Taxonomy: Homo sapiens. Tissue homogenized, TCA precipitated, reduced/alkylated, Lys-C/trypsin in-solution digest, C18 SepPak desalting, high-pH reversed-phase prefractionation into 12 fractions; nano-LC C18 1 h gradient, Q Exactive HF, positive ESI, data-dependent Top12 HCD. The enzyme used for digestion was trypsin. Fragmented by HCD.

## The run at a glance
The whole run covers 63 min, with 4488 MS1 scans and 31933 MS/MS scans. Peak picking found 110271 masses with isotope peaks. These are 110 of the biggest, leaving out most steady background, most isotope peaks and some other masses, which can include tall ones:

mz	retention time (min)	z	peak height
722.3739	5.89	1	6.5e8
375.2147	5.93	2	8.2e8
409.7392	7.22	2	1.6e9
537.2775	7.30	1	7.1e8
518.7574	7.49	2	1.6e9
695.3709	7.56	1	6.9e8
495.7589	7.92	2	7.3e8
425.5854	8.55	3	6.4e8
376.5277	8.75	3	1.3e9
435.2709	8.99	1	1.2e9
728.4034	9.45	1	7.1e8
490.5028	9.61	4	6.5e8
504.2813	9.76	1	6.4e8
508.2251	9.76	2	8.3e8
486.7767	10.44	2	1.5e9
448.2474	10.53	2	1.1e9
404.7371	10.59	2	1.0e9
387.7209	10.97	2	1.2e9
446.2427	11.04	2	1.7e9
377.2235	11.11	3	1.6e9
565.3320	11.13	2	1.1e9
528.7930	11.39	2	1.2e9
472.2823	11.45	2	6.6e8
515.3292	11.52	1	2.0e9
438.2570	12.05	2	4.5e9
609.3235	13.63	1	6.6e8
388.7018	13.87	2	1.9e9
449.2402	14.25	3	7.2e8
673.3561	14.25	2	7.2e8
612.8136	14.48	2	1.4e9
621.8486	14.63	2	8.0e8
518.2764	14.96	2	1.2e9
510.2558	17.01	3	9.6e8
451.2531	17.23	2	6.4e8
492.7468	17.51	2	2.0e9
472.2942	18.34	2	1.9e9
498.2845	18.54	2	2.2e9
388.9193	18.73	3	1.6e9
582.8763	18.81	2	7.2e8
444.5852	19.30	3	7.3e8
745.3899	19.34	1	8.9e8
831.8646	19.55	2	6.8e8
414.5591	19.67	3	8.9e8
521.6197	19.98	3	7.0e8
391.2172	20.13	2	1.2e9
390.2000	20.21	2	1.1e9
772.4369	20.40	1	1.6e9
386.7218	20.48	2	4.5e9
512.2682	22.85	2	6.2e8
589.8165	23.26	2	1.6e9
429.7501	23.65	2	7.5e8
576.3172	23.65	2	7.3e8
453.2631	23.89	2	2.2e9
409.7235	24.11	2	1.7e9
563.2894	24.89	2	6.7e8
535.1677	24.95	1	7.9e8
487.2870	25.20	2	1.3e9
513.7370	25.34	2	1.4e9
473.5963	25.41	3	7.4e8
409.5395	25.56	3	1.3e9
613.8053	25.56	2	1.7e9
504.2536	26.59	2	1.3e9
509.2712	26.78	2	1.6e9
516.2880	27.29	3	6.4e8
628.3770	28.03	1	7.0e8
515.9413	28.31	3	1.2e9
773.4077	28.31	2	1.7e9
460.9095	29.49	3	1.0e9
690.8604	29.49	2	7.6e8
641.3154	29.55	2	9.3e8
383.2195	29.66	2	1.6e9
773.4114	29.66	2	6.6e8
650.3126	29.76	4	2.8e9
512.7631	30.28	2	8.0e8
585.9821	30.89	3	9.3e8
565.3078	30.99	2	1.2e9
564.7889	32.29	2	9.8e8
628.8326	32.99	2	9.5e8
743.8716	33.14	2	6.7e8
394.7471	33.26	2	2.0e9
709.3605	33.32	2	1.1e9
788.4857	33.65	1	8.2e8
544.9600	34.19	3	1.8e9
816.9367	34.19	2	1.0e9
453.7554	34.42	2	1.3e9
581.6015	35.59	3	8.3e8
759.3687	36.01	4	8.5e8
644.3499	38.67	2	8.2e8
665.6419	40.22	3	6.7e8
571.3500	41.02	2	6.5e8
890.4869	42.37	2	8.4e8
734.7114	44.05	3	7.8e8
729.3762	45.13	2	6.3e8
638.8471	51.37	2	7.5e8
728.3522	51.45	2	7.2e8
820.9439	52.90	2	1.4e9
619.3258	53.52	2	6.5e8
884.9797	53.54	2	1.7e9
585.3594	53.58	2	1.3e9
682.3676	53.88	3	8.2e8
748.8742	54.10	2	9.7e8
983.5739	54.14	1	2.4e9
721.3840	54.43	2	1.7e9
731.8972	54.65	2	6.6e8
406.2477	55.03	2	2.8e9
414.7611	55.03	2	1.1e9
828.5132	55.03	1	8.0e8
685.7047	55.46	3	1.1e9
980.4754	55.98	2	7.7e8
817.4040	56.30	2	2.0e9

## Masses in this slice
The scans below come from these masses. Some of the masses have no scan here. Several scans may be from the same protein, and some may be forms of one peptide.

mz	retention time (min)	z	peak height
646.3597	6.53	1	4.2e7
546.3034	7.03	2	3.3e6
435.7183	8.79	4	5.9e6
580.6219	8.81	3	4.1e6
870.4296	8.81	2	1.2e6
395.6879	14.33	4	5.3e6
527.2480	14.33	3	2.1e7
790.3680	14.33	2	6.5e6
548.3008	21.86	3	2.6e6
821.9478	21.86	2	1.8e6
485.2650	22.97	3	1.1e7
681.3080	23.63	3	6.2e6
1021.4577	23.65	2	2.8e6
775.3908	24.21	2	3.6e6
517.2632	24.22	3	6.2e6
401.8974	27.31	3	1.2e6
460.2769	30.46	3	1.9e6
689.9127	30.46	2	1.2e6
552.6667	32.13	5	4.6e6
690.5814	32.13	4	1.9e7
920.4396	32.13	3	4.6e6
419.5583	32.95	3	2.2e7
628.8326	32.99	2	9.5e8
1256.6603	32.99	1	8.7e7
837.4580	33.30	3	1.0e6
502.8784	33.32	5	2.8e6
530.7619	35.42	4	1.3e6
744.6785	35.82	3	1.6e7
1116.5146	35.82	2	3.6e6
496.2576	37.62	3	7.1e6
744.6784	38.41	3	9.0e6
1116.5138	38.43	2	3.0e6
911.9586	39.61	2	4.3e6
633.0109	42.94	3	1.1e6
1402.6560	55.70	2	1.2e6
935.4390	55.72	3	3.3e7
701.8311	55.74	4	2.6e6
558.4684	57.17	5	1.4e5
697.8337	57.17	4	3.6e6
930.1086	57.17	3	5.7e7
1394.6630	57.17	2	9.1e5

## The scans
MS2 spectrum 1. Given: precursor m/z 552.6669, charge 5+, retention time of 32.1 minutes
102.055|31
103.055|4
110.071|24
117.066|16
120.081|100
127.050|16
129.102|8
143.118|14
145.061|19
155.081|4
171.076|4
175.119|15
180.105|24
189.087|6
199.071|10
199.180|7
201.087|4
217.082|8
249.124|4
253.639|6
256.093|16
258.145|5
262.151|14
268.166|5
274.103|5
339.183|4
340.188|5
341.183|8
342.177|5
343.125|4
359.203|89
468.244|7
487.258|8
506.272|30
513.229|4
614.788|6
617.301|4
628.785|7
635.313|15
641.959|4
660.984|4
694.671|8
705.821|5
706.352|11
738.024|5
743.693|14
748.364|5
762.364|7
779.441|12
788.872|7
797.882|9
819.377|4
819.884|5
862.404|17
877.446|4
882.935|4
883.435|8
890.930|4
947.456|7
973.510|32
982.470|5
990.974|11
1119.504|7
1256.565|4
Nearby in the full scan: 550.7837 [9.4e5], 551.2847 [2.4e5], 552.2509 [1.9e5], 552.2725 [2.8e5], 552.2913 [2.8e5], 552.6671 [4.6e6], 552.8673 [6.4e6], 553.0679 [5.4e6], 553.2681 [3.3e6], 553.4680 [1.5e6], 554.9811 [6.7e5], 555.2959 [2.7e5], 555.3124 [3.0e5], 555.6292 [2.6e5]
Peak annotations:
175.119  y1+ +R
262.151  y2+ +S
359.203  y3+ +P
180.105  y3++
506.272  y4+ +F
253.639  y4++
635.313  y5+ +E
706.352  y6+ +A
973.510  y9+ +PGI
487.258  y9++
883.435  y16++
990.974  y18++ +NT
660.984  y18+++
694.671  y19+++ +T
743.693  y20+++ +F
145.061  b2+ +GS
274.103  b3+ +E
862.404  b25+++
342.177  y3-NH3+
617.301  y5-H2O+
982.470  y18-NH3++
127.050  b2-H2O+
256.093  b3-H2O+
343.125  b4-H2O+
513.229  b6-H2O+
117.066  a2+
155.081  int. PG
189.087  int. SE-CO
199.071  int. SE-H2O
201.087  int. AE
217.082  int. SE
249.124  int. FT
258.145  int. KE
268.166  int. PGI
468.244  int. PGIAE
102.055  imm E
110.071  imm H
120.081  imm F
Interpretation: GSESGIFTNTKESSSHHPGIAEFPSR
Confidence: very strong, 99%

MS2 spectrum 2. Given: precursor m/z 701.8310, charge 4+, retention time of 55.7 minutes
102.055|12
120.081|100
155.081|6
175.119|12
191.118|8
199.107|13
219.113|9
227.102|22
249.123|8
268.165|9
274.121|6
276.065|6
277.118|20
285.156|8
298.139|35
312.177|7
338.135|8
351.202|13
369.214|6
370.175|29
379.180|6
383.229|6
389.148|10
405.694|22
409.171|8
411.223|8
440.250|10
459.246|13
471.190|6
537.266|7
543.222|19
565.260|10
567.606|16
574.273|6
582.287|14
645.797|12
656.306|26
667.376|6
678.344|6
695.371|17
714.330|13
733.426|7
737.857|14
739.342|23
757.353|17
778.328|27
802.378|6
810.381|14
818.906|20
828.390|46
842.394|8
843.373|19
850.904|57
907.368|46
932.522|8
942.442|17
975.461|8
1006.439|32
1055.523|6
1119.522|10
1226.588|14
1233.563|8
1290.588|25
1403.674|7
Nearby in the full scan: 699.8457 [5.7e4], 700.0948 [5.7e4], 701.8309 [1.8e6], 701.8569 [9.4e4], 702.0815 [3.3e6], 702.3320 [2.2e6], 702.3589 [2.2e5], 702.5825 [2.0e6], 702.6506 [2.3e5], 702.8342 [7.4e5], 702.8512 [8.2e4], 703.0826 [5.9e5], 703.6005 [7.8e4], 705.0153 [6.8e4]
Peak annotations:
175.119  y1+ +R
312.177  y2+ +H
459.246  y3+ +F
574.273  y4+ +D
778.328  y6+ +GM[Oxidation]
907.368  y7+ +E
1006.439  y8+ +V
1119.522  y9+ +L
1233.563  y10+ +N
1290.588  y11+ +G
645.797  y11++
1403.674  y12+ +L
737.857  y13++ +A
802.378  y14++ +E
850.904  y15++ +P
567.606  y15+++
274.121  b2+ +IC[Carbamidomethyl]
389.148  b3+ +D
543.222  b5+ +PG
656.306  b6+ +L
757.353  b7+ +T
828.390  b8+ +A
975.461  b9+ +F
714.330  y6-CH4SO+
843.373  y7-CH4SO+
942.442  y8-CH4SO+
1055.523  y9-CH4SO+
1226.588  y11-CH4SO+
818.906  y15-CH4SO++
842.394  y15-NH3++
739.342  b7-H2O+
810.381  b8-H2O+
155.081  int. PG
191.118  int. AF-CO
199.107  int. EP-CO
219.113  int. AF
227.102  int. EP
249.123  int. FE-CO
268.165  int. PGL
276.065  int. C[Carbamidomethyl]D
277.118  int. FE
285.156  int. LGN
298.139  int. PEA
369.214  int. PGLT
411.223  int. PEAL
440.250  int. PGLTA
582.287  int. PEALGN
102.055  imm E
120.081  imm F
Interpretation: IC[Carbamidomethyl]DPGLTAFEPEALGNLVEGM[Oxidation]DFHR
Confidence: very strong, 99%

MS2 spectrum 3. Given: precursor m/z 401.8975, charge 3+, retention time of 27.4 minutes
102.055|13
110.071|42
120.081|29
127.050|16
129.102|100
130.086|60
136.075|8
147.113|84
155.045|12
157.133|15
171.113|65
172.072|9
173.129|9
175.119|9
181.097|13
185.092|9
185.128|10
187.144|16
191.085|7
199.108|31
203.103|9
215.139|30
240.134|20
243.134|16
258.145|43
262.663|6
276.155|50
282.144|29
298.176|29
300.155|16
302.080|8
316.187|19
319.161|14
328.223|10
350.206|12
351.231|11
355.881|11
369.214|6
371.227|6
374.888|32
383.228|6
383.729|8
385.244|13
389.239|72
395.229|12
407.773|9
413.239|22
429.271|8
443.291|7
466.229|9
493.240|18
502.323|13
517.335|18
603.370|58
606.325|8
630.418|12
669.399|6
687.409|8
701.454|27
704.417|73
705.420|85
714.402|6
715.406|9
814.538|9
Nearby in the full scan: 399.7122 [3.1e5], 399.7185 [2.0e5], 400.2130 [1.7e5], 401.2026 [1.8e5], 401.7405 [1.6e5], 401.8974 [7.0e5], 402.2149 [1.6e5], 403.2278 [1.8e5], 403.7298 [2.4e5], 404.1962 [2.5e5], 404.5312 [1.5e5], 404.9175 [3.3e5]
Peak annotations:
147.113  y1+ +K
276.155  y2+ +E
389.239  y3+ +L
517.335  y4+ +K
630.418  y5+ +I
701.454  y6+ +A
351.231  y6++
814.538  y7+ +L
407.773  y7++
443.291  y8++ +A
172.072  b2+ +GN
129.102  y1-H2O+
130.086  y1-NH3+
258.145  y2-H2O+
371.227  y3-H2O+
155.045  b2-NH3+
302.080  b3-NH3+
102.055  imm E
Interpretation: GNM[Oxidation]ALAIKLEK
Confidence: very strong, 99%

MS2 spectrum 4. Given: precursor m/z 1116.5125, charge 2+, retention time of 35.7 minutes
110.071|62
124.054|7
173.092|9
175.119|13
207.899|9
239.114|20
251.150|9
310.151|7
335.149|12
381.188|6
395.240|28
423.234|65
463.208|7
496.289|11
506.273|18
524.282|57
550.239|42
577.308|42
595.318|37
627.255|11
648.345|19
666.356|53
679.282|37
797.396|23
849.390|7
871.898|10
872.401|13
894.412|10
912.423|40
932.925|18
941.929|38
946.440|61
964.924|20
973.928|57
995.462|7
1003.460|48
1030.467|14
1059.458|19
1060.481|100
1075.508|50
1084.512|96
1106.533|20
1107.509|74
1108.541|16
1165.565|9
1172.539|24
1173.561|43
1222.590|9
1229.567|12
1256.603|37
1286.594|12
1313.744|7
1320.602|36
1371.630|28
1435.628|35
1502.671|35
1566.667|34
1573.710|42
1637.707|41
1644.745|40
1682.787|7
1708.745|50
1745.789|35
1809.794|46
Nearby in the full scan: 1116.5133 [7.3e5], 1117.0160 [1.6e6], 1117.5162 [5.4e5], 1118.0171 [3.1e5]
Peak annotations:
175.119  y1+ +R
335.149  y2+ +C[Carbamidomethyl]
463.208  y3+ +Q
550.239  y4+ +S
679.282  y5+ +E
849.390  y7+ +GI
946.440  y8+ +P
1003.460  y9+ +G
1060.481  y10+ +G
1173.561  y11+ +L
1320.602  y12+ +M[Oxidation]
1435.628  y13+ +D
1566.667  y14+ +M
1637.707  y15+ +A
1708.745  y16+ +A
1809.794  y17+ +T
973.928  y18++ +H
1030.467  y19++ +I
173.092  b2+ +TA
423.234  b4+ +IH
524.282  b5+ +T
595.318  b6+ +A
666.356  b7+ +A
797.396  b8+ +M
912.423  b9+ +D
1059.458  b10+ +M[Oxidation]
1172.539  b11+ +L
1229.567  b12+ +G
1286.594  b13+ +G
1682.787  b17+
1256.603  y12-CH4SO+
1371.630  y13-CH4SO+
1502.671  y14-CH4SO+
1573.710  y15-CH4SO+
1644.745  y16-CH4SO+
1745.789  y17-CH4SO+
941.929  y18-CH4SO++
964.924  y18-H2O++
506.273  b5-H2O+
577.308  b6-H2O+
648.345  b7-H2O+
894.412  b9-H2O+
995.462  b10-CH4SO+
1108.541  b11-CH4SO+
1165.565  b12-CH4SO+
1222.590  b13-CH4SO+
395.240  a4+
496.289  a5+
1084.512  parent-CH4SO++
1107.509  parent-H2O++
239.114  int. HT
251.150  int. IH
310.151  int. HTA
381.188  int. HTAA
110.071  imm H
Interpretation: TAIHTAAMDM[Oxidation]LGGPGIESQC[Carbamidomethyl]R
Confidence: very strong, 99%

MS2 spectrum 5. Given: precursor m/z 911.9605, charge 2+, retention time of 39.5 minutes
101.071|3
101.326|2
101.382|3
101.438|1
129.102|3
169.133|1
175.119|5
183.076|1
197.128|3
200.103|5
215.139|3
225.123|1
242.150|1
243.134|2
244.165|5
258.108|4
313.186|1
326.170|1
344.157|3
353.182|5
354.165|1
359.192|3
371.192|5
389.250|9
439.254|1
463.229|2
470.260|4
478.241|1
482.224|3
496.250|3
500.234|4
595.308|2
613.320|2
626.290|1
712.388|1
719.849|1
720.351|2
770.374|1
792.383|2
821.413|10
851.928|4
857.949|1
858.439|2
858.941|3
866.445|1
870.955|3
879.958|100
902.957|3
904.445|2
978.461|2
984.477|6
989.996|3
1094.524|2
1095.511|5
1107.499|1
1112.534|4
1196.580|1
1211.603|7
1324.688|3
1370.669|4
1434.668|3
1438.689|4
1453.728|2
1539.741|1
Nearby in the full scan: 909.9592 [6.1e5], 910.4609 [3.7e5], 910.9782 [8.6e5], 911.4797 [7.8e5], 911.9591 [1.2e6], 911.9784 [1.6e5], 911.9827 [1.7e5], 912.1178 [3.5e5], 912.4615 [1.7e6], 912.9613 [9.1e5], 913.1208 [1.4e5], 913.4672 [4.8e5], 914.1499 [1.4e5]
Peak annotations:
175.119  y1+ +R
389.250  y3+ +TL
792.383  y8+
978.461  y9+ +W
1107.499  y10+ +E
1434.668  b13+
197.128  b2-CH4SO+
1370.669  b13-CH4SO+
879.958  parent-CH4SO++
902.957  parent-H2O++
Interpretation: IM[Oxidation]SVIREWGSGSDTLR
Confidence: strong, 90%

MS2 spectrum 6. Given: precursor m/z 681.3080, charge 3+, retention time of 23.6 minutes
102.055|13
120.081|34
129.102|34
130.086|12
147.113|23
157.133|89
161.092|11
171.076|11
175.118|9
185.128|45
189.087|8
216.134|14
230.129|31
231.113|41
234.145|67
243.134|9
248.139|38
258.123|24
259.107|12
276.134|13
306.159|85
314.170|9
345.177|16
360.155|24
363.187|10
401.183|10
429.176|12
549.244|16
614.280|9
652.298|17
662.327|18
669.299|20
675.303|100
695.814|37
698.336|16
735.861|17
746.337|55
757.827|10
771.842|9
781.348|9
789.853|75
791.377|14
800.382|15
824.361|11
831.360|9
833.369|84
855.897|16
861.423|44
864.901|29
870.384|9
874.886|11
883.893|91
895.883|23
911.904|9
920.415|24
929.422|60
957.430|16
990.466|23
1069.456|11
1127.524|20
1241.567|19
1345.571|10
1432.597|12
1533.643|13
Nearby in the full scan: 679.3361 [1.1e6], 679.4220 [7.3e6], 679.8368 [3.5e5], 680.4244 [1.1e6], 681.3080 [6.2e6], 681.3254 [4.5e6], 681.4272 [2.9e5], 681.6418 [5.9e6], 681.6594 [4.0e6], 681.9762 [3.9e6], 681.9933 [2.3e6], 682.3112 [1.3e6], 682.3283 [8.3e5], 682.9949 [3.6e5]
Peak annotations:
147.113  y1+ +K
234.145  y2+ +S
363.187  y3+ +E
698.336  y6+ +STF
870.384  y8+ +GD
695.814  y12++
746.337  y13++ +T
789.853  y14++ +S
833.369  y15++ +S
883.893  y16++ +T
957.430  y17++ +F
276.134  b2+ +QF
652.298  b6+
129.102  y1-H2O+
130.086  y1-NH3+
216.134  y2-H2O+
345.177  y3-H2O+
781.348  y14-NH3++
824.361  y15-H2O++
874.886  y16-H2O++
258.123  b2-H2O+
259.107  b2-NH3+
360.155  b3-NH3+
757.827  b14-H2O++
831.360  b15-H2O++
895.883  b16-H2O++
248.139  a2+
675.303  parent-H2O+++
161.092  int. TS-CO
171.076  int. TS-H2O
189.087  int. TS
102.055  imm E
120.081  imm F
Interpretation: QFTSSTSYNRGDSTFESK
Confidence: very strong, 99%
Another precursor seems to contribute: ALEEETKNHEAQIQDMR (3+), giving y1+ 175.118, b2+ 185.128, y2+ 306.159, b3+ 314.170, y4+ 549.244, y5+ 662.327, y7+ 861.423, y8+ 990.466, y9+ 1127.524, y10+ 1241.567

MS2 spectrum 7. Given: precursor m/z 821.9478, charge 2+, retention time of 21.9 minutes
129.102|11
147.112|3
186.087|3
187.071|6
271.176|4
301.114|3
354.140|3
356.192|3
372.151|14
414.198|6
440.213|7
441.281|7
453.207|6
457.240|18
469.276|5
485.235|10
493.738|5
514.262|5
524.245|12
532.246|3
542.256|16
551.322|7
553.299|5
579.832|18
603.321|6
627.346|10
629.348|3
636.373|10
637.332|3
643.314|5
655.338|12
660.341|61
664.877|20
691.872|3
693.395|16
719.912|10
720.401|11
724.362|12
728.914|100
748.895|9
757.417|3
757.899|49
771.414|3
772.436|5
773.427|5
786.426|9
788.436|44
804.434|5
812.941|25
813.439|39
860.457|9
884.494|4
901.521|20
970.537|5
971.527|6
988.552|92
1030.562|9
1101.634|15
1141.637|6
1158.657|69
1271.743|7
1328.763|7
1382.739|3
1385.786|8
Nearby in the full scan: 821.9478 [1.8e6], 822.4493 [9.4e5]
Peak annotations:
147.112  y1+ +K
603.321  y5+
660.341  y6+ +G
788.436  y7+ +K
901.521  y8+ +I
988.552  y9+ +S
1101.634  y10+ +I
551.322  y10++
1158.657  y11+ +G
579.832  y11++
1271.743  y12+ +L
636.373  y12++
1328.763  y13+ +G
1385.786  y14+ +G
693.395  y14++
728.914  y15++ +A
786.426  y16++ +D
187.071  b2+ +AD
372.151  b5+ +AGG
485.235  b6+ +L
542.256  b7+ +G
655.338  b8+ +I
627.346  b14++
1382.739  b15+ +E
691.872  b15++
748.895  b16++ +N
129.102  y1-H2O+
643.314  y6-NH3+
771.414  y7-NH3+
884.494  y8-NH3+
970.537  y9-H2O+
971.527  y9-NH3+
1141.637  y11-NH3+
719.912  y15-H2O++
720.401  y15-NH3++
354.140  b5-H2O+
524.245  b7-H2O+
637.332  b8-H2O+
724.362  b9-H2O+
457.240  a6+
514.262  a7+
812.941  parent-H2O++
813.439  parent-NH3++
186.087  int. AGG
301.114  int. DAGG
Interpretation: ADAGGLGISIKGGRENK
Confidence: very strong, 99%

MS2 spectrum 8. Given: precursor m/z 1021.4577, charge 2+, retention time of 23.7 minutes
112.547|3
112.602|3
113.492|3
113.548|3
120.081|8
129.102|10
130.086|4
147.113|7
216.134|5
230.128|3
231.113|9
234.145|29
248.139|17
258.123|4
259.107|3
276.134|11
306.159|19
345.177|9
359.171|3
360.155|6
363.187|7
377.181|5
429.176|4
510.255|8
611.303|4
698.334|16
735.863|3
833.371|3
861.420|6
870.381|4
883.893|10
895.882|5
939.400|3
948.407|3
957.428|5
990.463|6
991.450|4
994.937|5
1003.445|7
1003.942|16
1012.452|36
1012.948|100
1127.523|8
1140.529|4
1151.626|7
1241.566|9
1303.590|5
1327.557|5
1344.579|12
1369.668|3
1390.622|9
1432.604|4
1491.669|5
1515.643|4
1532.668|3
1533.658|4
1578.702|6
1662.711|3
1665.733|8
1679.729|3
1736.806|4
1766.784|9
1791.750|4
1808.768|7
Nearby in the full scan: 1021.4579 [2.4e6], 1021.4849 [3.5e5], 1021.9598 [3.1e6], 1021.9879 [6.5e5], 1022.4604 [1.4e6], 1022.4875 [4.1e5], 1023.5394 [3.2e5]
Same neutral mass as scan 6, in a different charge state and at about the same time. Shared peaks include scan 6's y1+, y2+, y3+, y6+, y8+, y15++, y16++ and y17++.
Peak annotations:
147.113  y1+ +K
234.145  y2+ +S
363.187  y3+ +E
510.255  y4+ +F
611.303  y5+ +T
698.334  y6+ +S
870.381  y8+ +GD
1140.529  y10+ +NR
1303.590  y11+ +Y
1390.622  y12+ +S
1491.669  y13+ +T
1578.702  y14+ +S
1665.733  y15+ +S
833.371  y15++
1766.784  y16+ +T
883.893  y16++
957.428  y17++ +F
276.134  b2+ +QF
377.181  b3+ +T
1344.579  b12+
1532.668  b14+ +ST
1679.729  b15+ +F
1808.768  b16+ +E
948.407  b17++ +S
129.102  y1-H2O+
130.086  y1-NH3+
216.134  y2-H2O+
345.177  y3-H2O+
258.123  b2-H2O+
259.107  b2-NH3+
359.171  b3-H2O+
360.155  b3-NH3+
1327.557  b12-NH3+
1515.643  b14-NH3+
1662.711  b15-NH3+
1791.750  b16-NH3+
895.882  b16-H2O++
939.400  b17-H2O++
248.139  a2+
1012.452  parent-H2O++
1012.948  parent-NH3++
120.081  imm F
1533.658  b14+ M+1
Interpretation: QFTSSTSYNRGDSTFESK
Confidence: very strong, 99%

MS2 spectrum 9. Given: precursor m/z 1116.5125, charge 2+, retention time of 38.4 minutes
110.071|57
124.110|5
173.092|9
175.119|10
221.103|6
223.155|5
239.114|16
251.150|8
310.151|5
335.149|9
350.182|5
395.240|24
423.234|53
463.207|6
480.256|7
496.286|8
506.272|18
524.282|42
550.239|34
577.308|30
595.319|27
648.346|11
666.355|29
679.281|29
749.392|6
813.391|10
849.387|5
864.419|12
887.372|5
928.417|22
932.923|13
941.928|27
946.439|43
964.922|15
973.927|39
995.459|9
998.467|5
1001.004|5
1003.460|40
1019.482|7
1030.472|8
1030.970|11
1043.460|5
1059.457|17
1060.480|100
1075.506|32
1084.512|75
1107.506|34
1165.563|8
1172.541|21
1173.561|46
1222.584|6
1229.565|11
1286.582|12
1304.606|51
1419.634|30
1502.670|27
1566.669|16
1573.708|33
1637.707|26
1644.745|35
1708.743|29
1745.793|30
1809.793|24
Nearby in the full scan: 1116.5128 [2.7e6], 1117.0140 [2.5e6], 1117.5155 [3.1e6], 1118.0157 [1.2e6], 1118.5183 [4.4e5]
Same precursor as scan 4, but 3 min later. A modification may sit on another residue here, which would move the fragments between the two sites. Shared peaks include that scan's y10+, y11+, y14+, y15+, y16+, y17+, y18++ and y19++.
Peak annotations:
175.119  y1+ +R
335.149  y2+ +C[Carbamidomethyl]
463.207  y3+ +Q
550.239  y4+ +S
679.281  y5+ +E
849.387  y7+ +GI
946.439  y8+ +P
1003.460  y9+ +G
1060.480  y10+ +G
1173.561  y11+ +L
1304.606  y12+ +M
1419.634  y13+ +D
1566.669  y14+ +M[Oxidation]
1637.707  y15+ +A
1708.743  y16+ +A
1809.793  y17+ +T
973.927  y18++ +H
1030.472  y19++ +I
173.092  b2+ +TA
423.234  b4+ +IH
524.282  b5+ +T
595.319  b6+ +A
666.355  b7+ +A
813.391  b8+ +M[Oxidation]
928.417  b9+ +D
1059.457  b10+ +M
1172.541  b11+ +L
1229.565  b12+ +G
1286.582  b13+ +G
1043.460  y10-NH3+
1502.670  y14-CH4SO+
1573.708  y15-CH4SO+
1644.745  y16-CH4SO+
1745.793  y17-CH4SO+
941.928  y18-CH4SO++
964.922  y18-H2O++
998.467  y19-CH4SO++
506.272  b5-H2O+
577.308  b6-H2O+
648.346  b7-H2O+
749.392  b8-CH4SO+
864.419  b9-CH4SO+
995.459  b10-CH4SO+
1165.563  b12-CH4SO+
1222.584  b13-CH4SO+
395.240  a4+
496.286  a5+
1084.512  parent-CH4SO++
1107.506  parent-H2O++
221.103  int. HT-H2O
223.155  int. IH-CO
239.114  int. HT
251.150  int. IH
310.151  int. HTA
110.071  imm H
1030.970  y19++ M+1
Interpretation: TAIHTAAM[Oxidation]DMLGGPGIESQC[Carbamidomethyl]R
Confidence: very strong, 99%

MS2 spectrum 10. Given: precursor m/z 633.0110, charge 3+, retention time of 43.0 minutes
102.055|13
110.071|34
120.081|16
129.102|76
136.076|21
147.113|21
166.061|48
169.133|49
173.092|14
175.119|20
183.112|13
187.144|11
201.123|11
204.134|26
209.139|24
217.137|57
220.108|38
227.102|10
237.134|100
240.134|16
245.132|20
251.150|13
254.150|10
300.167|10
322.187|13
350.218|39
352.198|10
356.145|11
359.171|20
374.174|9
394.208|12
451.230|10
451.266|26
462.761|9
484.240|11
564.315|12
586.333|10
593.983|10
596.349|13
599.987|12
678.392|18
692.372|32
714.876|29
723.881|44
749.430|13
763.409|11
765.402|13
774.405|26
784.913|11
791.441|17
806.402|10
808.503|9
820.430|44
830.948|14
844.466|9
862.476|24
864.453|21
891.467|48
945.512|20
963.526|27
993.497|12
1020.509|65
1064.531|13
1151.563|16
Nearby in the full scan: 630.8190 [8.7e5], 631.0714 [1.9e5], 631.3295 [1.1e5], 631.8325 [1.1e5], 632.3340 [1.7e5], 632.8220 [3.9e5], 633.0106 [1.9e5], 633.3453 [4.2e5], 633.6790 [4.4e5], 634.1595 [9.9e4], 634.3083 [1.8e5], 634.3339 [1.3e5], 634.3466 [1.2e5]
Peak annotations:
147.113  y1+ +K
204.134  y2+ +G
394.208  y3+ +W[Trp->Kynurenin]
254.150  y4++ +L
692.372  y6+ +NA
791.441  y7+ +V
862.476  y8+ +A
963.526  y9+ +T
723.881  y13++
774.405  y14++ +T
830.948  y15++ +L
599.987  y16+++ +H
237.134  b2+ +VH
350.218  b3+ +L
451.266  b4+ +T
806.402  b7+ +PEE
129.102  y1-H2O+
945.512  y9-H2O+
714.876  y13-H2O++
765.402  y14-H2O++
209.139  a2+
352.198  int. HLT
356.145  int. PEE
484.240  int. PEEK
102.055  imm E
110.071  imm H
Interpretation: VHLTPEEKTAVNALW[Trp->Kynurenin]GK
Confidence: strong, 90%

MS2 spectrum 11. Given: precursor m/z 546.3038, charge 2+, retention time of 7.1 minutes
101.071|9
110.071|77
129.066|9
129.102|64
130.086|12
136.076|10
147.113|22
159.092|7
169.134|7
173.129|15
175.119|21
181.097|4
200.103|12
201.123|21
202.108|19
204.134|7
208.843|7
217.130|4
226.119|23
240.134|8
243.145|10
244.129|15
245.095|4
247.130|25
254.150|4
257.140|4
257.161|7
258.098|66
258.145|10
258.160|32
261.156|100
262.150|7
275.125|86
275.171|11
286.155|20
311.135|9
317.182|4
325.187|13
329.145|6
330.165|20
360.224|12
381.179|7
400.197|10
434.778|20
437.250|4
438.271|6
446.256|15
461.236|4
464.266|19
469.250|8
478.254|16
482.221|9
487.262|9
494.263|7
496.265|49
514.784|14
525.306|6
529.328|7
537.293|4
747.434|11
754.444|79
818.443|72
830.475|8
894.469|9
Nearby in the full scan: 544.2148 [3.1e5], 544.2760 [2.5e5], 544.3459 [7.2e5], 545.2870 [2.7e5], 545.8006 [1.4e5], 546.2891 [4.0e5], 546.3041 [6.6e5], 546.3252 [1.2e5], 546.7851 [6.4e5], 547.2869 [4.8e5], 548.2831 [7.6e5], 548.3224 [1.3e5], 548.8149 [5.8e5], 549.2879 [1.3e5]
Peak annotations:
147.113  y1+ +K
275.171  y2+ +Q
747.434  y7+
894.469  y8+ +M[Oxidation]
496.265  y9++ +P
129.102  y1-H2O+
130.086  y1-NH3+
257.161  y2-H2O+
258.145  y2-NH3+
830.475  y8-CH4SO+
464.266  y9-CH4SO++
487.262  y9-H2O++
169.134  a2+
101.071  imm Q
Interpretation: VPM[Oxidation]TSGVKQK with an M+1 precursor
Confidence: moderate, 80%

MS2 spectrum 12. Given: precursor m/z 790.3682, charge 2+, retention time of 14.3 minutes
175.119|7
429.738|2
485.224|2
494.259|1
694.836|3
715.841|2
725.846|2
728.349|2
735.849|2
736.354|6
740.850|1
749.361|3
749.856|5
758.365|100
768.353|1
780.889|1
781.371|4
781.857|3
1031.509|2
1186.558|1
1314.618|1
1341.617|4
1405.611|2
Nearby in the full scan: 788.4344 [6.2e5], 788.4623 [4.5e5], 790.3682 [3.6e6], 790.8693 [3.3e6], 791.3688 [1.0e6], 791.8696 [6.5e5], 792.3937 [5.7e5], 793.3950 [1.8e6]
Peak annotations:
175.119  y1+ +R
429.738  y6++
494.259  y7++ +E
1405.611  b11+
485.224  y3-NH3+
1186.558  y9-NH3+
1314.618  y10-NH3+
1341.617  b11-CH4SO+
758.365  parent-CH4SO++
781.371  parent-H2O++
781.857  parent-NH3++
Interpretation: TM[Oxidation]QSEETRVW[Trp->Kynurenin]HR
Confidence: weak, 40%

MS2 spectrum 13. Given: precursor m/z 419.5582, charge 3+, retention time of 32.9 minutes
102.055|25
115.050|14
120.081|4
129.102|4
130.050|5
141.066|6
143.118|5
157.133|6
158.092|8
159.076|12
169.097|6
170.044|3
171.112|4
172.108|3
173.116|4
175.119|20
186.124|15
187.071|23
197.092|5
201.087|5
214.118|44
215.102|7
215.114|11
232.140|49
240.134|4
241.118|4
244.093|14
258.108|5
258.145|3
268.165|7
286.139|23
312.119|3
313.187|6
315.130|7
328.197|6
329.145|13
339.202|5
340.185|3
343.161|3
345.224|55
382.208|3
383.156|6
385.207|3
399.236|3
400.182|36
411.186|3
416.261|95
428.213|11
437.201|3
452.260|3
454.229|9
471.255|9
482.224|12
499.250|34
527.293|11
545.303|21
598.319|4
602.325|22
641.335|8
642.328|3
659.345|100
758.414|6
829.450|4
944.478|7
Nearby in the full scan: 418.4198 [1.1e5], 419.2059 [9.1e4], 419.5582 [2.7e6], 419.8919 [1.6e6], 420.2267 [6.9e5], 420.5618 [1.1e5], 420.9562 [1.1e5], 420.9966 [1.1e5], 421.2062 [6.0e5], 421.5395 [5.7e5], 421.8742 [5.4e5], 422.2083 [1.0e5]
Peak annotations:
175.119  y1+ +R
232.140  y2+ +G
345.224  y3+ +L
173.116  y3++
416.261  y4+ +A
545.303  y5+ +E
602.325  y6+ +G
659.345  y7+ +G
758.414  y8+ +V
829.450  y9+ +A
944.478  y10+ +D
214.118  b2+ +VN
313.187  b3+ +V
428.213  b4+ +D
499.250  b5+ +A
598.319  b6+ +V
158.092  y1-NH3+
215.114  y2-NH3+
328.197  y3-NH3+
399.236  y4-NH3+
527.293  y5-H2O+
641.335  y7-H2O+
197.092  b2-NH3+
411.186  b4-NH3+
482.224  b5-NH3+
186.124  a2+
471.255  a5+
115.050  int. GG
143.118  int. AV-CO
159.076  int. DA-CO
171.112  int. AV
187.071  int. DA
201.087  int. EA
215.102  int. VD
244.093  int. GGE
258.108  int. GEA
286.139  int. VDA
315.130  int. GGEA
329.145  int. NVD
343.161  int. DAVG
385.207  int. VDAV
400.182  int. NVDA
102.055  imm E
Interpretation: VNVDAVGGEALGR
Confidence: very strong, 99%

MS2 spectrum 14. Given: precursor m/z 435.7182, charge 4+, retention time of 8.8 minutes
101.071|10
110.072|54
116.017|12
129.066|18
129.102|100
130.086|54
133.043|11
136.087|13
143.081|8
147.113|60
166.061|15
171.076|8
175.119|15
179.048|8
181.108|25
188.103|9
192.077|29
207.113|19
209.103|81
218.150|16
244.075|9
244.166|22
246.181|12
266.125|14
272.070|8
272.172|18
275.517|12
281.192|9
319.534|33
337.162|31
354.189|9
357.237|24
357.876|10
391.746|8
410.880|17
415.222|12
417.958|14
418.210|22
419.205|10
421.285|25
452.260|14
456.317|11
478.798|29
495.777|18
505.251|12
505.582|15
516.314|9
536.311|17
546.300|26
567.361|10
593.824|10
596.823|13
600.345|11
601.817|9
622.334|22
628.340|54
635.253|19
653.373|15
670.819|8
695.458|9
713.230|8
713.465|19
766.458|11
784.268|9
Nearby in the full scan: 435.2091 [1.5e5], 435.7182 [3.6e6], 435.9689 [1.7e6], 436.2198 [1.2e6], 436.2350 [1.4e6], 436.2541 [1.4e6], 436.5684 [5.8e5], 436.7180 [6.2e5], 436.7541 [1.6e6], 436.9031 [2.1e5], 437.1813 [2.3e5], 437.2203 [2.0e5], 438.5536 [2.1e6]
Peak annotations:
147.113  y1+ +K
246.181  y2+ +V
456.317  y4+ +PL
713.465  y6+ +TR
357.237  y6++
421.285  y7++ +K
281.192  y7+++
478.798  y8++ +D
319.534  y8+++
536.311  y9++ +D
357.876  y9+++
593.824  y10++ +D
622.334  y11++ +G
415.222  y11+++
417.958  y14++++ +HQC[Carbamidomethyl]
209.103  b2+ +AH
337.162  b3+ +Q
784.268  b7+
129.102  y1-H2O+
130.086  y1-NH3+
695.458  y6-H2O+
181.108  a2+
266.125  int. HQ
101.071  imm Q
110.072  imm H
133.043  imm C(cam)
418.210  y14++++ M+1
Interpretation: AHQC[Carbamidomethyl]GDDDKTRPLVK
Confidence: very strong, 99%

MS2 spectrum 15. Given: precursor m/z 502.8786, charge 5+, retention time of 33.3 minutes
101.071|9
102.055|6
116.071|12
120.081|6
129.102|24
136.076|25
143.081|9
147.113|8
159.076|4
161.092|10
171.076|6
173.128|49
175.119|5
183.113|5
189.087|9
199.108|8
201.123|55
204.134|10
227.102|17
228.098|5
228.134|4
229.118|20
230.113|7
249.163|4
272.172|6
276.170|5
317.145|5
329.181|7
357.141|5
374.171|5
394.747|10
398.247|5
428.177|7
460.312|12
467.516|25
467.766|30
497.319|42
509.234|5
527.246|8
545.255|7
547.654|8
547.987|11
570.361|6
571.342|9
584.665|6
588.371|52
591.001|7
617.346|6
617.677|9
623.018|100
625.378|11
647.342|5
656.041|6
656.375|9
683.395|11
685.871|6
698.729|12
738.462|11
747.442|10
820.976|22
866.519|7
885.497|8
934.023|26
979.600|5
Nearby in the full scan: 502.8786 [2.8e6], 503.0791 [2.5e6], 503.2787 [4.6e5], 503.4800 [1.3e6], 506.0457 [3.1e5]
Peak annotations:
175.119  y1+ +R
272.172  y2+ +P
497.319  y4+ +PK
249.163  y4++
625.378  y5+ +Q
738.462  y6+ +L
866.519  y7+ +Q
979.600  y8+ +L
683.395  y11++ +EEK
747.442  y12++ +K
820.976  y13++ +F
547.654  y13+++
885.497  y14++ +E
934.023  y15++ +P
623.018  y15+++
656.041  y16+++ +V
698.729  y18+++ +GA
229.118  b2+ +VE
545.255  b6+
527.246  b6-H2O+
201.123  a2+
159.076  int. TG
161.092  int. ST-CO
171.076  int. ST-H2O
189.087  int. ST
199.108  int. PE-CO
227.102  int. PE
228.134  int. GAV
230.113  int. TGA
276.170  int. FK
317.145  int. STGA
329.181  int. TGAV
374.171  int. PEF
101.071  imm Q
102.055  imm E
120.081  imm F
547.987  y13+++ M+1
656.375  y16+++ M+1
Interpretation: VESTGAVPEFKEEKLQLQPKPR
Confidence: very strong, 99%

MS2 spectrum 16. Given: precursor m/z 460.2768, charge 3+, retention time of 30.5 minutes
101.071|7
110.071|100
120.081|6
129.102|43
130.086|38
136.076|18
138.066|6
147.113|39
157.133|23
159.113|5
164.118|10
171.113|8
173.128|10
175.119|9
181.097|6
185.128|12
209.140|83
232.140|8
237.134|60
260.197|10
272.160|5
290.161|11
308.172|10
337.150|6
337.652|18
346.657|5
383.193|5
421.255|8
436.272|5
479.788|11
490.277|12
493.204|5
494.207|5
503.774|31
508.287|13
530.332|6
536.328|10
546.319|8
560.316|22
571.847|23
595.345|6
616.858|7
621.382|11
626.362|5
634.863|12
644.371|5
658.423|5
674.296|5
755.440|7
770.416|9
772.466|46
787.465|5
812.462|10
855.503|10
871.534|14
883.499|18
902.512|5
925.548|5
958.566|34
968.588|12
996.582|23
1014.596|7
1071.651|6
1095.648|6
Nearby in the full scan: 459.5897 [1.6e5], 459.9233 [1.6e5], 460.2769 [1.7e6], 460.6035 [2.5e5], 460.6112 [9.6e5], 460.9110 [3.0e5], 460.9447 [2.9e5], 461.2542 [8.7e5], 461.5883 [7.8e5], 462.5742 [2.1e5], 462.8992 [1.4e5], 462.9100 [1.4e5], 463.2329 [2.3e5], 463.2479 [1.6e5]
Peak annotations:
147.113  y1+ +K
260.197  y2+ +L
658.423  y5+ +REI
772.466  y7+ +GG
871.534  y8+ +V
436.272  y8++
958.566  y9+ +S
479.788  y9++
1071.651  y10+ +L
536.328  y10++
571.847  y11++ +A
621.382  y12++ +V
237.134  b2+ +HV
308.172  b3+ +A
421.255  b4+ +L
508.287  b5+ +S
503.774  b10++
560.316  b11++ +I
616.858  b12++ +L
129.102  y1-H2O+
130.086  y1-NH3+
755.440  y7-NH3+
290.161  b3-H2O+
490.277  b5-H2O+
209.140  a2+
157.133  int. AL-CO
171.113  int. VA
185.128  int. AL
272.160  int. ALS
110.071  imm H
Interpretation: HVALSVGGREILK
Confidence: very strong, 99%

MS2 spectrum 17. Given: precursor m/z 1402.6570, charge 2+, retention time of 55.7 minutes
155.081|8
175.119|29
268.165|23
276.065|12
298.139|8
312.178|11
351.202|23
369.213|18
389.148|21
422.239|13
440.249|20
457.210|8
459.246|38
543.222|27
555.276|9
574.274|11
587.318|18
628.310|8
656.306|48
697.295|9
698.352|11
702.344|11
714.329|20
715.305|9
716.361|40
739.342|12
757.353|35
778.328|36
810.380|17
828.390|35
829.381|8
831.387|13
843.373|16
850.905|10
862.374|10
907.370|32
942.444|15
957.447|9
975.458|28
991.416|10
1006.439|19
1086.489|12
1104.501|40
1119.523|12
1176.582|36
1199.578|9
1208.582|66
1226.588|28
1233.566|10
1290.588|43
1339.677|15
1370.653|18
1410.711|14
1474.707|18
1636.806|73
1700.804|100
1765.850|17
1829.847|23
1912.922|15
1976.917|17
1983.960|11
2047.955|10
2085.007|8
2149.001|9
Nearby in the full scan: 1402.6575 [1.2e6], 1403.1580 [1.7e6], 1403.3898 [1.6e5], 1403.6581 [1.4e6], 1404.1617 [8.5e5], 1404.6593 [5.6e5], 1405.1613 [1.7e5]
The same neutral mass as scan 2, in a different charge state and at about the same time. Shared peaks include scan 2's y4+, y6+, y7+, y8+, y9+, y10+, y11+ and y15++.
Peak annotations:
175.119  y1+ +R
312.178  y2+ +H
459.246  y3+ +F
574.274  y4+ +D
778.328  y6+ +GM[Oxidation]
907.370  y7+ +E
1006.439  y8+ +V
1119.523  y9+ +L
1233.566  y10+ +N
1290.588  y11+ +G
702.344  y12++ +L
1474.707  y13+ +A
1700.804  y15+ +PE
850.905  y15++
1829.847  y16+ +E
1976.917  y17+ +F
2047.955  y18+ +A
2149.001  y19+ +T
1208.582  y22++ +PGL
389.148  b3+ +IC[Carbamidomethyl]D
543.222  b5+ +PG
656.306  b6+ +L
757.353  b7+ +T
828.390  b8+ +A
975.458  b9+ +F
1104.501  b10+ +E
714.329  y6-CH4SO+
843.373  y7-CH4SO+
942.444  y8-CH4SO+
1226.588  y11-CH4SO+
1339.677  y12-CH4SO+
1410.711  y13-CH4SO+
1636.806  y15-CH4SO+
1765.850  y16-CH4SO+
1912.922  y17-CH4SO+
1983.960  y18-CH4SO+
2085.007  y19-CH4SO+
1176.582  y22-CH4SO++
1199.578  y22-H2O++
739.342  b7-H2O+
810.380  b8-H2O+
957.447  b9-H2O+
1086.489  b10-H2O+
628.310  a6+
1370.653  parent-CH4SO++
155.081  int. PG
268.165  int. PGL
276.065  int. C[Carbamidomethyl]D
298.139  int. PEA
369.213  int. PGLT
440.249  int. PGLTA
587.318  int. PGLTAF
Interpretation: IC[Carbamidomethyl]DPGLTAFEPEALGNLVEGM[Oxidation]DFHR
Confidence: very strong, 99%

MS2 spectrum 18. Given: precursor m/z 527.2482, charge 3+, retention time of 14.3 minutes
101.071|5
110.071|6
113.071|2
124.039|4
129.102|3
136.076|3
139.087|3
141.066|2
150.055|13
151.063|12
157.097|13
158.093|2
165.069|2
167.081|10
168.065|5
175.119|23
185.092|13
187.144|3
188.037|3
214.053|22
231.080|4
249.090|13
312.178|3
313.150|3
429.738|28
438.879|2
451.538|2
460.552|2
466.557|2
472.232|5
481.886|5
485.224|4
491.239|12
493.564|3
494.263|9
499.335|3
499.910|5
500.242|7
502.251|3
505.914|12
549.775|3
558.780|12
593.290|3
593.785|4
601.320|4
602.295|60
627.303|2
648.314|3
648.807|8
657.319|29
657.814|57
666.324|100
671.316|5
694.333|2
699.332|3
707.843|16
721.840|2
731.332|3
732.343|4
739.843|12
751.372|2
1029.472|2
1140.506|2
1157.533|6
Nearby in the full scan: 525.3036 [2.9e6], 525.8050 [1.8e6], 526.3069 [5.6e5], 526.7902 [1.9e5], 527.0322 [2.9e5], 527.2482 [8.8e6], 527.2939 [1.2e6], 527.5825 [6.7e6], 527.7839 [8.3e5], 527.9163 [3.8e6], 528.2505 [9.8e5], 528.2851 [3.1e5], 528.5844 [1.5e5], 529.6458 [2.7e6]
Peak annotations:
175.119  y1+ +R
312.178  y2+ +H
502.251  y3+ +W[Trp->Kynurenin]
601.320  y4+ +V
429.738  y6++ +TR
494.263  y7++ +E
558.780  y8++ +E
602.295  y9++ +S
666.324  y10++ +Q
739.843  y11++ +M[Oxidation]
493.564  y11+++
249.090  b2+ +TM[Oxidation]
158.093  y1-NH3+
485.224  y3-NH3+
549.775  y8-H2O++
593.290  y9-H2O++
593.785  y9-NH3++
657.319  y10-H2O++
657.814  y10-NH3++
707.843  y11-CH4SO++
731.332  y11-NH3++
185.092  b2-CH4SO+
231.080  b2-H2O+
313.150  b3-CH4SO+
505.914  parent-CH4SO+++
101.071  imm Q
110.071  imm H
Interpretation: TM[Oxidation]QSEETRVW[Trp->Kynurenin]HR
Confidence: strong, 90%

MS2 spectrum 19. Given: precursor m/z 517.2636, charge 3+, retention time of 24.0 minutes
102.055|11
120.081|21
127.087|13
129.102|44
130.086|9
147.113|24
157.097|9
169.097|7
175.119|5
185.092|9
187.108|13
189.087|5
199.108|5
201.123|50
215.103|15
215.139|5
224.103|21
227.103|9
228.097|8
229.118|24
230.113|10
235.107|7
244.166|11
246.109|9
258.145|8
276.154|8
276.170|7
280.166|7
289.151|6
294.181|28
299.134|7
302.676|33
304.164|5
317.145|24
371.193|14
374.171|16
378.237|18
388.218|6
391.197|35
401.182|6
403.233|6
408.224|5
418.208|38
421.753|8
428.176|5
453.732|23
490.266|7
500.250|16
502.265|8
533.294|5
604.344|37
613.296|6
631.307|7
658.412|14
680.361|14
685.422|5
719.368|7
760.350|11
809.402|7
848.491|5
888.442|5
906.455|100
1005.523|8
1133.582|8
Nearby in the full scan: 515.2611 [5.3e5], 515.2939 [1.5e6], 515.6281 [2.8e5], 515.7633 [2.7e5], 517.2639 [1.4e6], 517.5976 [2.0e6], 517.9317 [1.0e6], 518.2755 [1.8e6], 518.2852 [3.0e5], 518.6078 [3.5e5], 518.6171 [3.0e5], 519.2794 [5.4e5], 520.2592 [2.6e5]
Peak annotations:
147.113  y1+ +K
276.154  y2+ +E
533.294  y4+ +KE
680.361  y5+ +F
809.402  y6+ +E
906.455  y7+ +P
453.732  y7++
1005.523  y8+ +V
1133.582  y10+ +GA
229.118  b2+ +VE
129.102  y1-H2O+
130.086  y1-NH3+
258.145  y2-H2O+
888.442  y7-H2O+
201.123  a2+
228.097  int. STG-H2O
230.113  int. TGA
246.109  int. STG
317.145  int. STGA
374.171  int. PEF
502.265  int. PEFK
631.307  int. PEFKE
760.350  int. PEFKEE
102.055  imm E
120.081  imm F
Interpretation: VESTGAVPEFKEEK
Confidence: very strong, 99%

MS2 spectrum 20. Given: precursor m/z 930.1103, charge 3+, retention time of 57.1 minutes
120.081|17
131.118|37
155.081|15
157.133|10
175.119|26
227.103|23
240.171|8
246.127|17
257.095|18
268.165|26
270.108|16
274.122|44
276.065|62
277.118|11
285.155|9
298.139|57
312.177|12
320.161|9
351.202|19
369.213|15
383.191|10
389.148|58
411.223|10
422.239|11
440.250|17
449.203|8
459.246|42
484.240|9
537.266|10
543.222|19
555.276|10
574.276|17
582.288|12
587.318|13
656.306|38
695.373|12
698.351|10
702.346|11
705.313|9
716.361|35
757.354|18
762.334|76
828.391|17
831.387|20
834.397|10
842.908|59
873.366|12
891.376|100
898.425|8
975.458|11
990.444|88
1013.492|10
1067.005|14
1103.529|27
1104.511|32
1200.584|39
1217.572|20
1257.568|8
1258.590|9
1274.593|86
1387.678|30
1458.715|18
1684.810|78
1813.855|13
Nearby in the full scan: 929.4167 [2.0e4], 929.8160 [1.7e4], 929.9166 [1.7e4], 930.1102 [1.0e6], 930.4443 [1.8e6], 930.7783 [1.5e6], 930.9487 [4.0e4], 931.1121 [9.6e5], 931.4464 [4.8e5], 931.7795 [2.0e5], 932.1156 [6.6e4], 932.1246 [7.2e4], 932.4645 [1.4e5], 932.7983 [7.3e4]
Relative to scan 2, this peptide measures about 15.99 Da lighter. Shared peaks include scan 2's b6+, b7+, b8+, b9+, y1+, y2+, y3+ and y4+. Moved by the same mass: scan 2's y6+ to 762.334, y7+ to 891.376, y8+ to 990.444, y9+ to 1103.529, y10+ to 1217.572.
Peak annotations:
175.119  y1+ +R
312.177  y2+ +H
459.246  y3+ +F
574.276  y4+ +D
705.313  y5+ +M
762.334  y6+ +G
891.376  y7+ +E
990.444  y8+ +V
1103.529  y9+ +L
1217.572  y10+ +N
1274.593  y11+ +G
1387.678  y12+ +L
1458.715  y13+ +A
1684.810  y15+ +PE
842.908  y15++
1813.855  y16+ +E
1067.005  y19++ +TAF
1200.584  y22++ +PGL
274.122  b2+ +IC[Carbamidomethyl]
389.148  b3+ +D
543.222  b5+ +PG
656.306  b6+ +L
757.354  b7+ +T
828.391  b8+ +A
975.458  b9+ +F
1104.511  b10+ +E
873.366  y7-H2O+
1257.568  y11-NH3+
834.397  y15-NH3++
898.425  y16-H2O++
246.127  a2+
155.081  int. PG
227.103  int. EP
268.165  int. PGL
270.108  int. DPG
276.065  int. C[Carbamidomethyl]D
277.118  int. FE
285.155  int. LGN
298.139  int. PEA
320.161  int. TAF
369.213  int. PGLT
383.191  int. DPGL
411.223  int. PEAL
440.250  int. PGLTA
449.203  int. TAFE
582.288  int. PEALGN
587.318  int. PGLTAF
120.081  imm F
Interpretation: IC[Carbamidomethyl]DPGLTAFEPEALGNLVEGMDFHR
Confidence: very strong, 99%

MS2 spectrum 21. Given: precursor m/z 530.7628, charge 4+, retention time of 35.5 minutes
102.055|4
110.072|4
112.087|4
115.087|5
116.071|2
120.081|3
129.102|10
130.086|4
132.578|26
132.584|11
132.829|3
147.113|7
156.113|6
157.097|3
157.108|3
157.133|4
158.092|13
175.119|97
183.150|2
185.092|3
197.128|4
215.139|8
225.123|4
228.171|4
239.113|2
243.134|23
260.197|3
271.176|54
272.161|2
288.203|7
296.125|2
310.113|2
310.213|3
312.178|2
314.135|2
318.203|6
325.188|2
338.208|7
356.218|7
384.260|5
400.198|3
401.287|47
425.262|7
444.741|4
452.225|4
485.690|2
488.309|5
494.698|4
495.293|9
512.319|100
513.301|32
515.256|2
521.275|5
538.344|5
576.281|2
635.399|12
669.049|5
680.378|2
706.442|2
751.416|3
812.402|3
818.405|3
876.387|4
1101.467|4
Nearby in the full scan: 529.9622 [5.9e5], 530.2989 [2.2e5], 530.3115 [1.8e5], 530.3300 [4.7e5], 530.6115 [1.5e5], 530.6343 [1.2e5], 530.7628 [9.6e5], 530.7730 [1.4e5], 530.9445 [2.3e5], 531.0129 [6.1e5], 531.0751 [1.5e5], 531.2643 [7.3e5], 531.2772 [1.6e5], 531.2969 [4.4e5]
Peak annotations:
175.119  y1+ +R
312.178  y2+ +H
425.262  y3+ +L
538.344  y4+ +L
635.399  y5+ +P
318.203  y5++
706.442  y6+ +A
494.698  b8++
1101.467  b9+ +I
157.108  y1-H2O+
158.092  y1-NH3+
185.092  b2-CH4SO+
485.690  b8-H2O++
296.125  int. PSE-H2O
314.135  int. PSE
102.055  imm E
110.072  imm H
112.087  imm R-NH3
Interpretation: TM[Oxidation]DYRGTM[Oxidation]IPSEAPLLHR
Confidence: strong, 90%

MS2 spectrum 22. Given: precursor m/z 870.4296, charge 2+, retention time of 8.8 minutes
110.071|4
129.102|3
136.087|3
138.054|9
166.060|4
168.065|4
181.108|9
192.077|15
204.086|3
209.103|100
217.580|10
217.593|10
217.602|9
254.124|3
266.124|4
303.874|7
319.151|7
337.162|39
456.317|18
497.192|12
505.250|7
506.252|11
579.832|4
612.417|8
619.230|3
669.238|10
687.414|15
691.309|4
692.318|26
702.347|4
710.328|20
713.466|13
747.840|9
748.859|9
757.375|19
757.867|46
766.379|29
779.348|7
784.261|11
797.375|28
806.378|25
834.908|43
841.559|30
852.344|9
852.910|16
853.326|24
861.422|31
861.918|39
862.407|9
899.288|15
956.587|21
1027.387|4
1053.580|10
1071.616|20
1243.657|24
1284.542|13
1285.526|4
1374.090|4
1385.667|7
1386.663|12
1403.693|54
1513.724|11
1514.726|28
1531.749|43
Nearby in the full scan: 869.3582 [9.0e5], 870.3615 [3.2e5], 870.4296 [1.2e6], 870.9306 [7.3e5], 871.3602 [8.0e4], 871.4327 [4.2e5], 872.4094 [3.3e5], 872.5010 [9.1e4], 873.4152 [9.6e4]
The same neutral mass as scan 14, at another charge and at about the same time. The peaks in common include scan 14's b2+, b3+, b7+, y4+ and y6+.
Peak annotations:
456.317  y4+
612.417  y5+ +R
713.466  y6+ +T
841.559  y7+ +K
956.587  y8+ +D
1071.616  y9+ +D
1243.657  y11+ +GD
1403.693  y12+ +C[Carbamidomethyl]
702.347  y12++
1531.749  y13+ +Q
766.379  y13++
834.908  y14++ +H
209.103  b2+ +AH
337.162  b3+ +Q
497.192  b4+ +C[Carbamidomethyl]
669.238  b6+ +GD
784.261  b7+ +D
899.288  b8+ +D
1027.387  b9+ +K
1284.542  b11+ +TR
747.840  b13++ +PL
797.375  b14++ +V
129.102  y1-H2O+
1386.663  y12-NH3+
1514.726  y13-NH3+
757.375  y13-H2O++
757.867  y13-NH3++
319.151  b3-H2O+
181.108  a2+
861.422  parent-H2O++
861.918  parent-NH3++
266.124  int. HQ
110.071  imm H
Interpretation: AHQC[Carbamidomethyl]GDDDKTRPLVK
Confidence: very strong, 99%

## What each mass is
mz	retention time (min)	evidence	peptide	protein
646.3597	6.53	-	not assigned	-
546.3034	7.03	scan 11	VPM[Oxidation]TSGVKQK with an M+1 precursor (uncertain)	ATP2A2, if the peptide is right
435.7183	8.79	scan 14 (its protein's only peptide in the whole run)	AHQC[Carbamidomethyl]GDDDKTRPLVK	TRIR (rests on one peptide)
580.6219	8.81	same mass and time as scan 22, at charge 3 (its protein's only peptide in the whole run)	AHQC[Carbamidomethyl]GDDDKTRPLVK	TRIR (rests on one peptide)
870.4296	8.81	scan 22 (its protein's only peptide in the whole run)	AHQC[Carbamidomethyl]GDDDKTRPLVK	TRIR (rests on one peptide)
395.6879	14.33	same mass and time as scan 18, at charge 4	TM[Oxidation]QSEETRVW[Trp->Kynurenin]HR	CAMK2D
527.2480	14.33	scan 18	TM[Oxidation]QSEETRVW[Trp->Kynurenin]HR	CAMK2D
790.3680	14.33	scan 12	TM[Oxidation]QSEETRVW[Trp->Kynurenin]HR (only a guess)	CAMK2D, if the peptide is right
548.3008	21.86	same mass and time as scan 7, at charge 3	ADAGGLGISIKGGRENK	SNTA1
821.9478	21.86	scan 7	ADAGGLGISIKGGRENK	SNTA1
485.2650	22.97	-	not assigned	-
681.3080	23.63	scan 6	QFTSSTSYNRGDSTFESK	FGA
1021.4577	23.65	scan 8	QFTSSTSYNRGDSTFESK	FGA
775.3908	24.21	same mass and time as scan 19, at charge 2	VESTGAVPEFKEEK	HSDL2
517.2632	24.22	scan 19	VESTGAVPEFKEEK	HSDL2
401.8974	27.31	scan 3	GNM[Oxidation]ALAIKLEK	HSDL2
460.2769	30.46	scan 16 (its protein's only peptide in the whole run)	HVALSVGGREILK	NUDCD2 (rests on one peptide)
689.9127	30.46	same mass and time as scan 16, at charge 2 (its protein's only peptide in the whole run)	HVALSVGGREILK	NUDCD2 (rests on one peptide)
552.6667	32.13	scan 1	GSESGIFTNTKESSSHHPGIAEFPSR	FGA
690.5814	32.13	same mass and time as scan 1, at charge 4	GSESGIFTNTKESSSHHPGIAEFPSR	FGA
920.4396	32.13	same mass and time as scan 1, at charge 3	GSESGIFTNTKESSSHHPGIAEFPSR	FGA
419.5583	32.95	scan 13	VNVDAVGGEALGR	HBD (or a close relative)
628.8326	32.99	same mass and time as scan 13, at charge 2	VNVDAVGGEALGR	HBD (or a close relative)
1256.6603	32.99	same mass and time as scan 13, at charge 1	VNVDAVGGEALGR	HBD (or a close relative)
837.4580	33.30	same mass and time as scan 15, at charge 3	VESTGAVPEFKEEKLQLQPKPR	HSDL2
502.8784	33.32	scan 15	VESTGAVPEFKEEKLQLQPKPR	HSDL2
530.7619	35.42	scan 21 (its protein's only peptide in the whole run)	TM[Oxidation]DYRGTM[Oxidation]IPSEAPLLHR	MRPL24 (rests on one peptide)
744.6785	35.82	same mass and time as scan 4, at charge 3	TAIHTAAMDM[Oxidation]LGGPGIESQC[Carbamidomethyl]R	HSDL2
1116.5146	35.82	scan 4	TAIHTAAMDM[Oxidation]LGGPGIESQC[Carbamidomethyl]R	HSDL2
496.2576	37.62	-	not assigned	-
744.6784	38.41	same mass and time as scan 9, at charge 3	TAIHTAAM[Oxidation]DMLGGPGIESQC[Carbamidomethyl]R	HSDL2
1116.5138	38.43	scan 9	TAIHTAAM[Oxidation]DMLGGPGIESQC[Carbamidomethyl]R	HSDL2
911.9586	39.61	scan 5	IM[Oxidation]SVIREWGSGSDTLR	ATP2A2
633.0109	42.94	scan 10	VHLTPEEKTAVNALW[Trp->Kynurenin]GK	HBD (or a close relative)
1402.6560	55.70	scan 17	IC[Carbamidomethyl]DPGLTAFEPEALGNLVEGM[Oxidation]DFHR	CAMK2D
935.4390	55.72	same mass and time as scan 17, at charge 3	IC[Carbamidomethyl]DPGLTAFEPEALGNLVEGM[Oxidation]DFHR	CAMK2D
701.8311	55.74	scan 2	IC[Carbamidomethyl]DPGLTAFEPEALGNLVEGM[Oxidation]DFHR	CAMK2D
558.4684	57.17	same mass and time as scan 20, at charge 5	IC[Carbamidomethyl]DPGLTAFEPEALGNLVEGMDFHR	CAMK2D
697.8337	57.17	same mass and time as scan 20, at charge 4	IC[Carbamidomethyl]DPGLTAFEPEALGNLVEGMDFHR	CAMK2D
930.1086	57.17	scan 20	IC[Carbamidomethyl]DPGLTAFEPEALGNLVEGMDFHR	CAMK2D
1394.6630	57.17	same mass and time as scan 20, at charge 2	IC[Carbamidomethyl]DPGLTAFEPEALGNLVEGMDFHR	CAMK2D

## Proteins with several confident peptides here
- Scans 1, 6 and 8: 2 peptides of Fibrinogen alpha chain (FGA, P02671). These scans cover residues 548-573 and 582-599 of its 866 residues.
- Scans 2, 17, 18 and 20: 2 peptides of Calcium/calmodulin-dependent protein kinase type II subunit delta (CAMK2D, Q13557). These scans cover residues 372-396 and 446-457 of its 499 residues. Scan 12 may belong here too.
- Scans 3, 4, 9, 15 and 19: 4 peptides of Hydroxysteroid dehydrogenase-like protein 2 (HSDL2, Q6YN16). These scans cover residues 199-219, 285-306 and 399-409 of its 418 residues.
- Scans 10 and 13: 2 peptides of Hemoglobin subunit delta (HBD, P02042). These scans cover residues 2-31 of its 147 residues.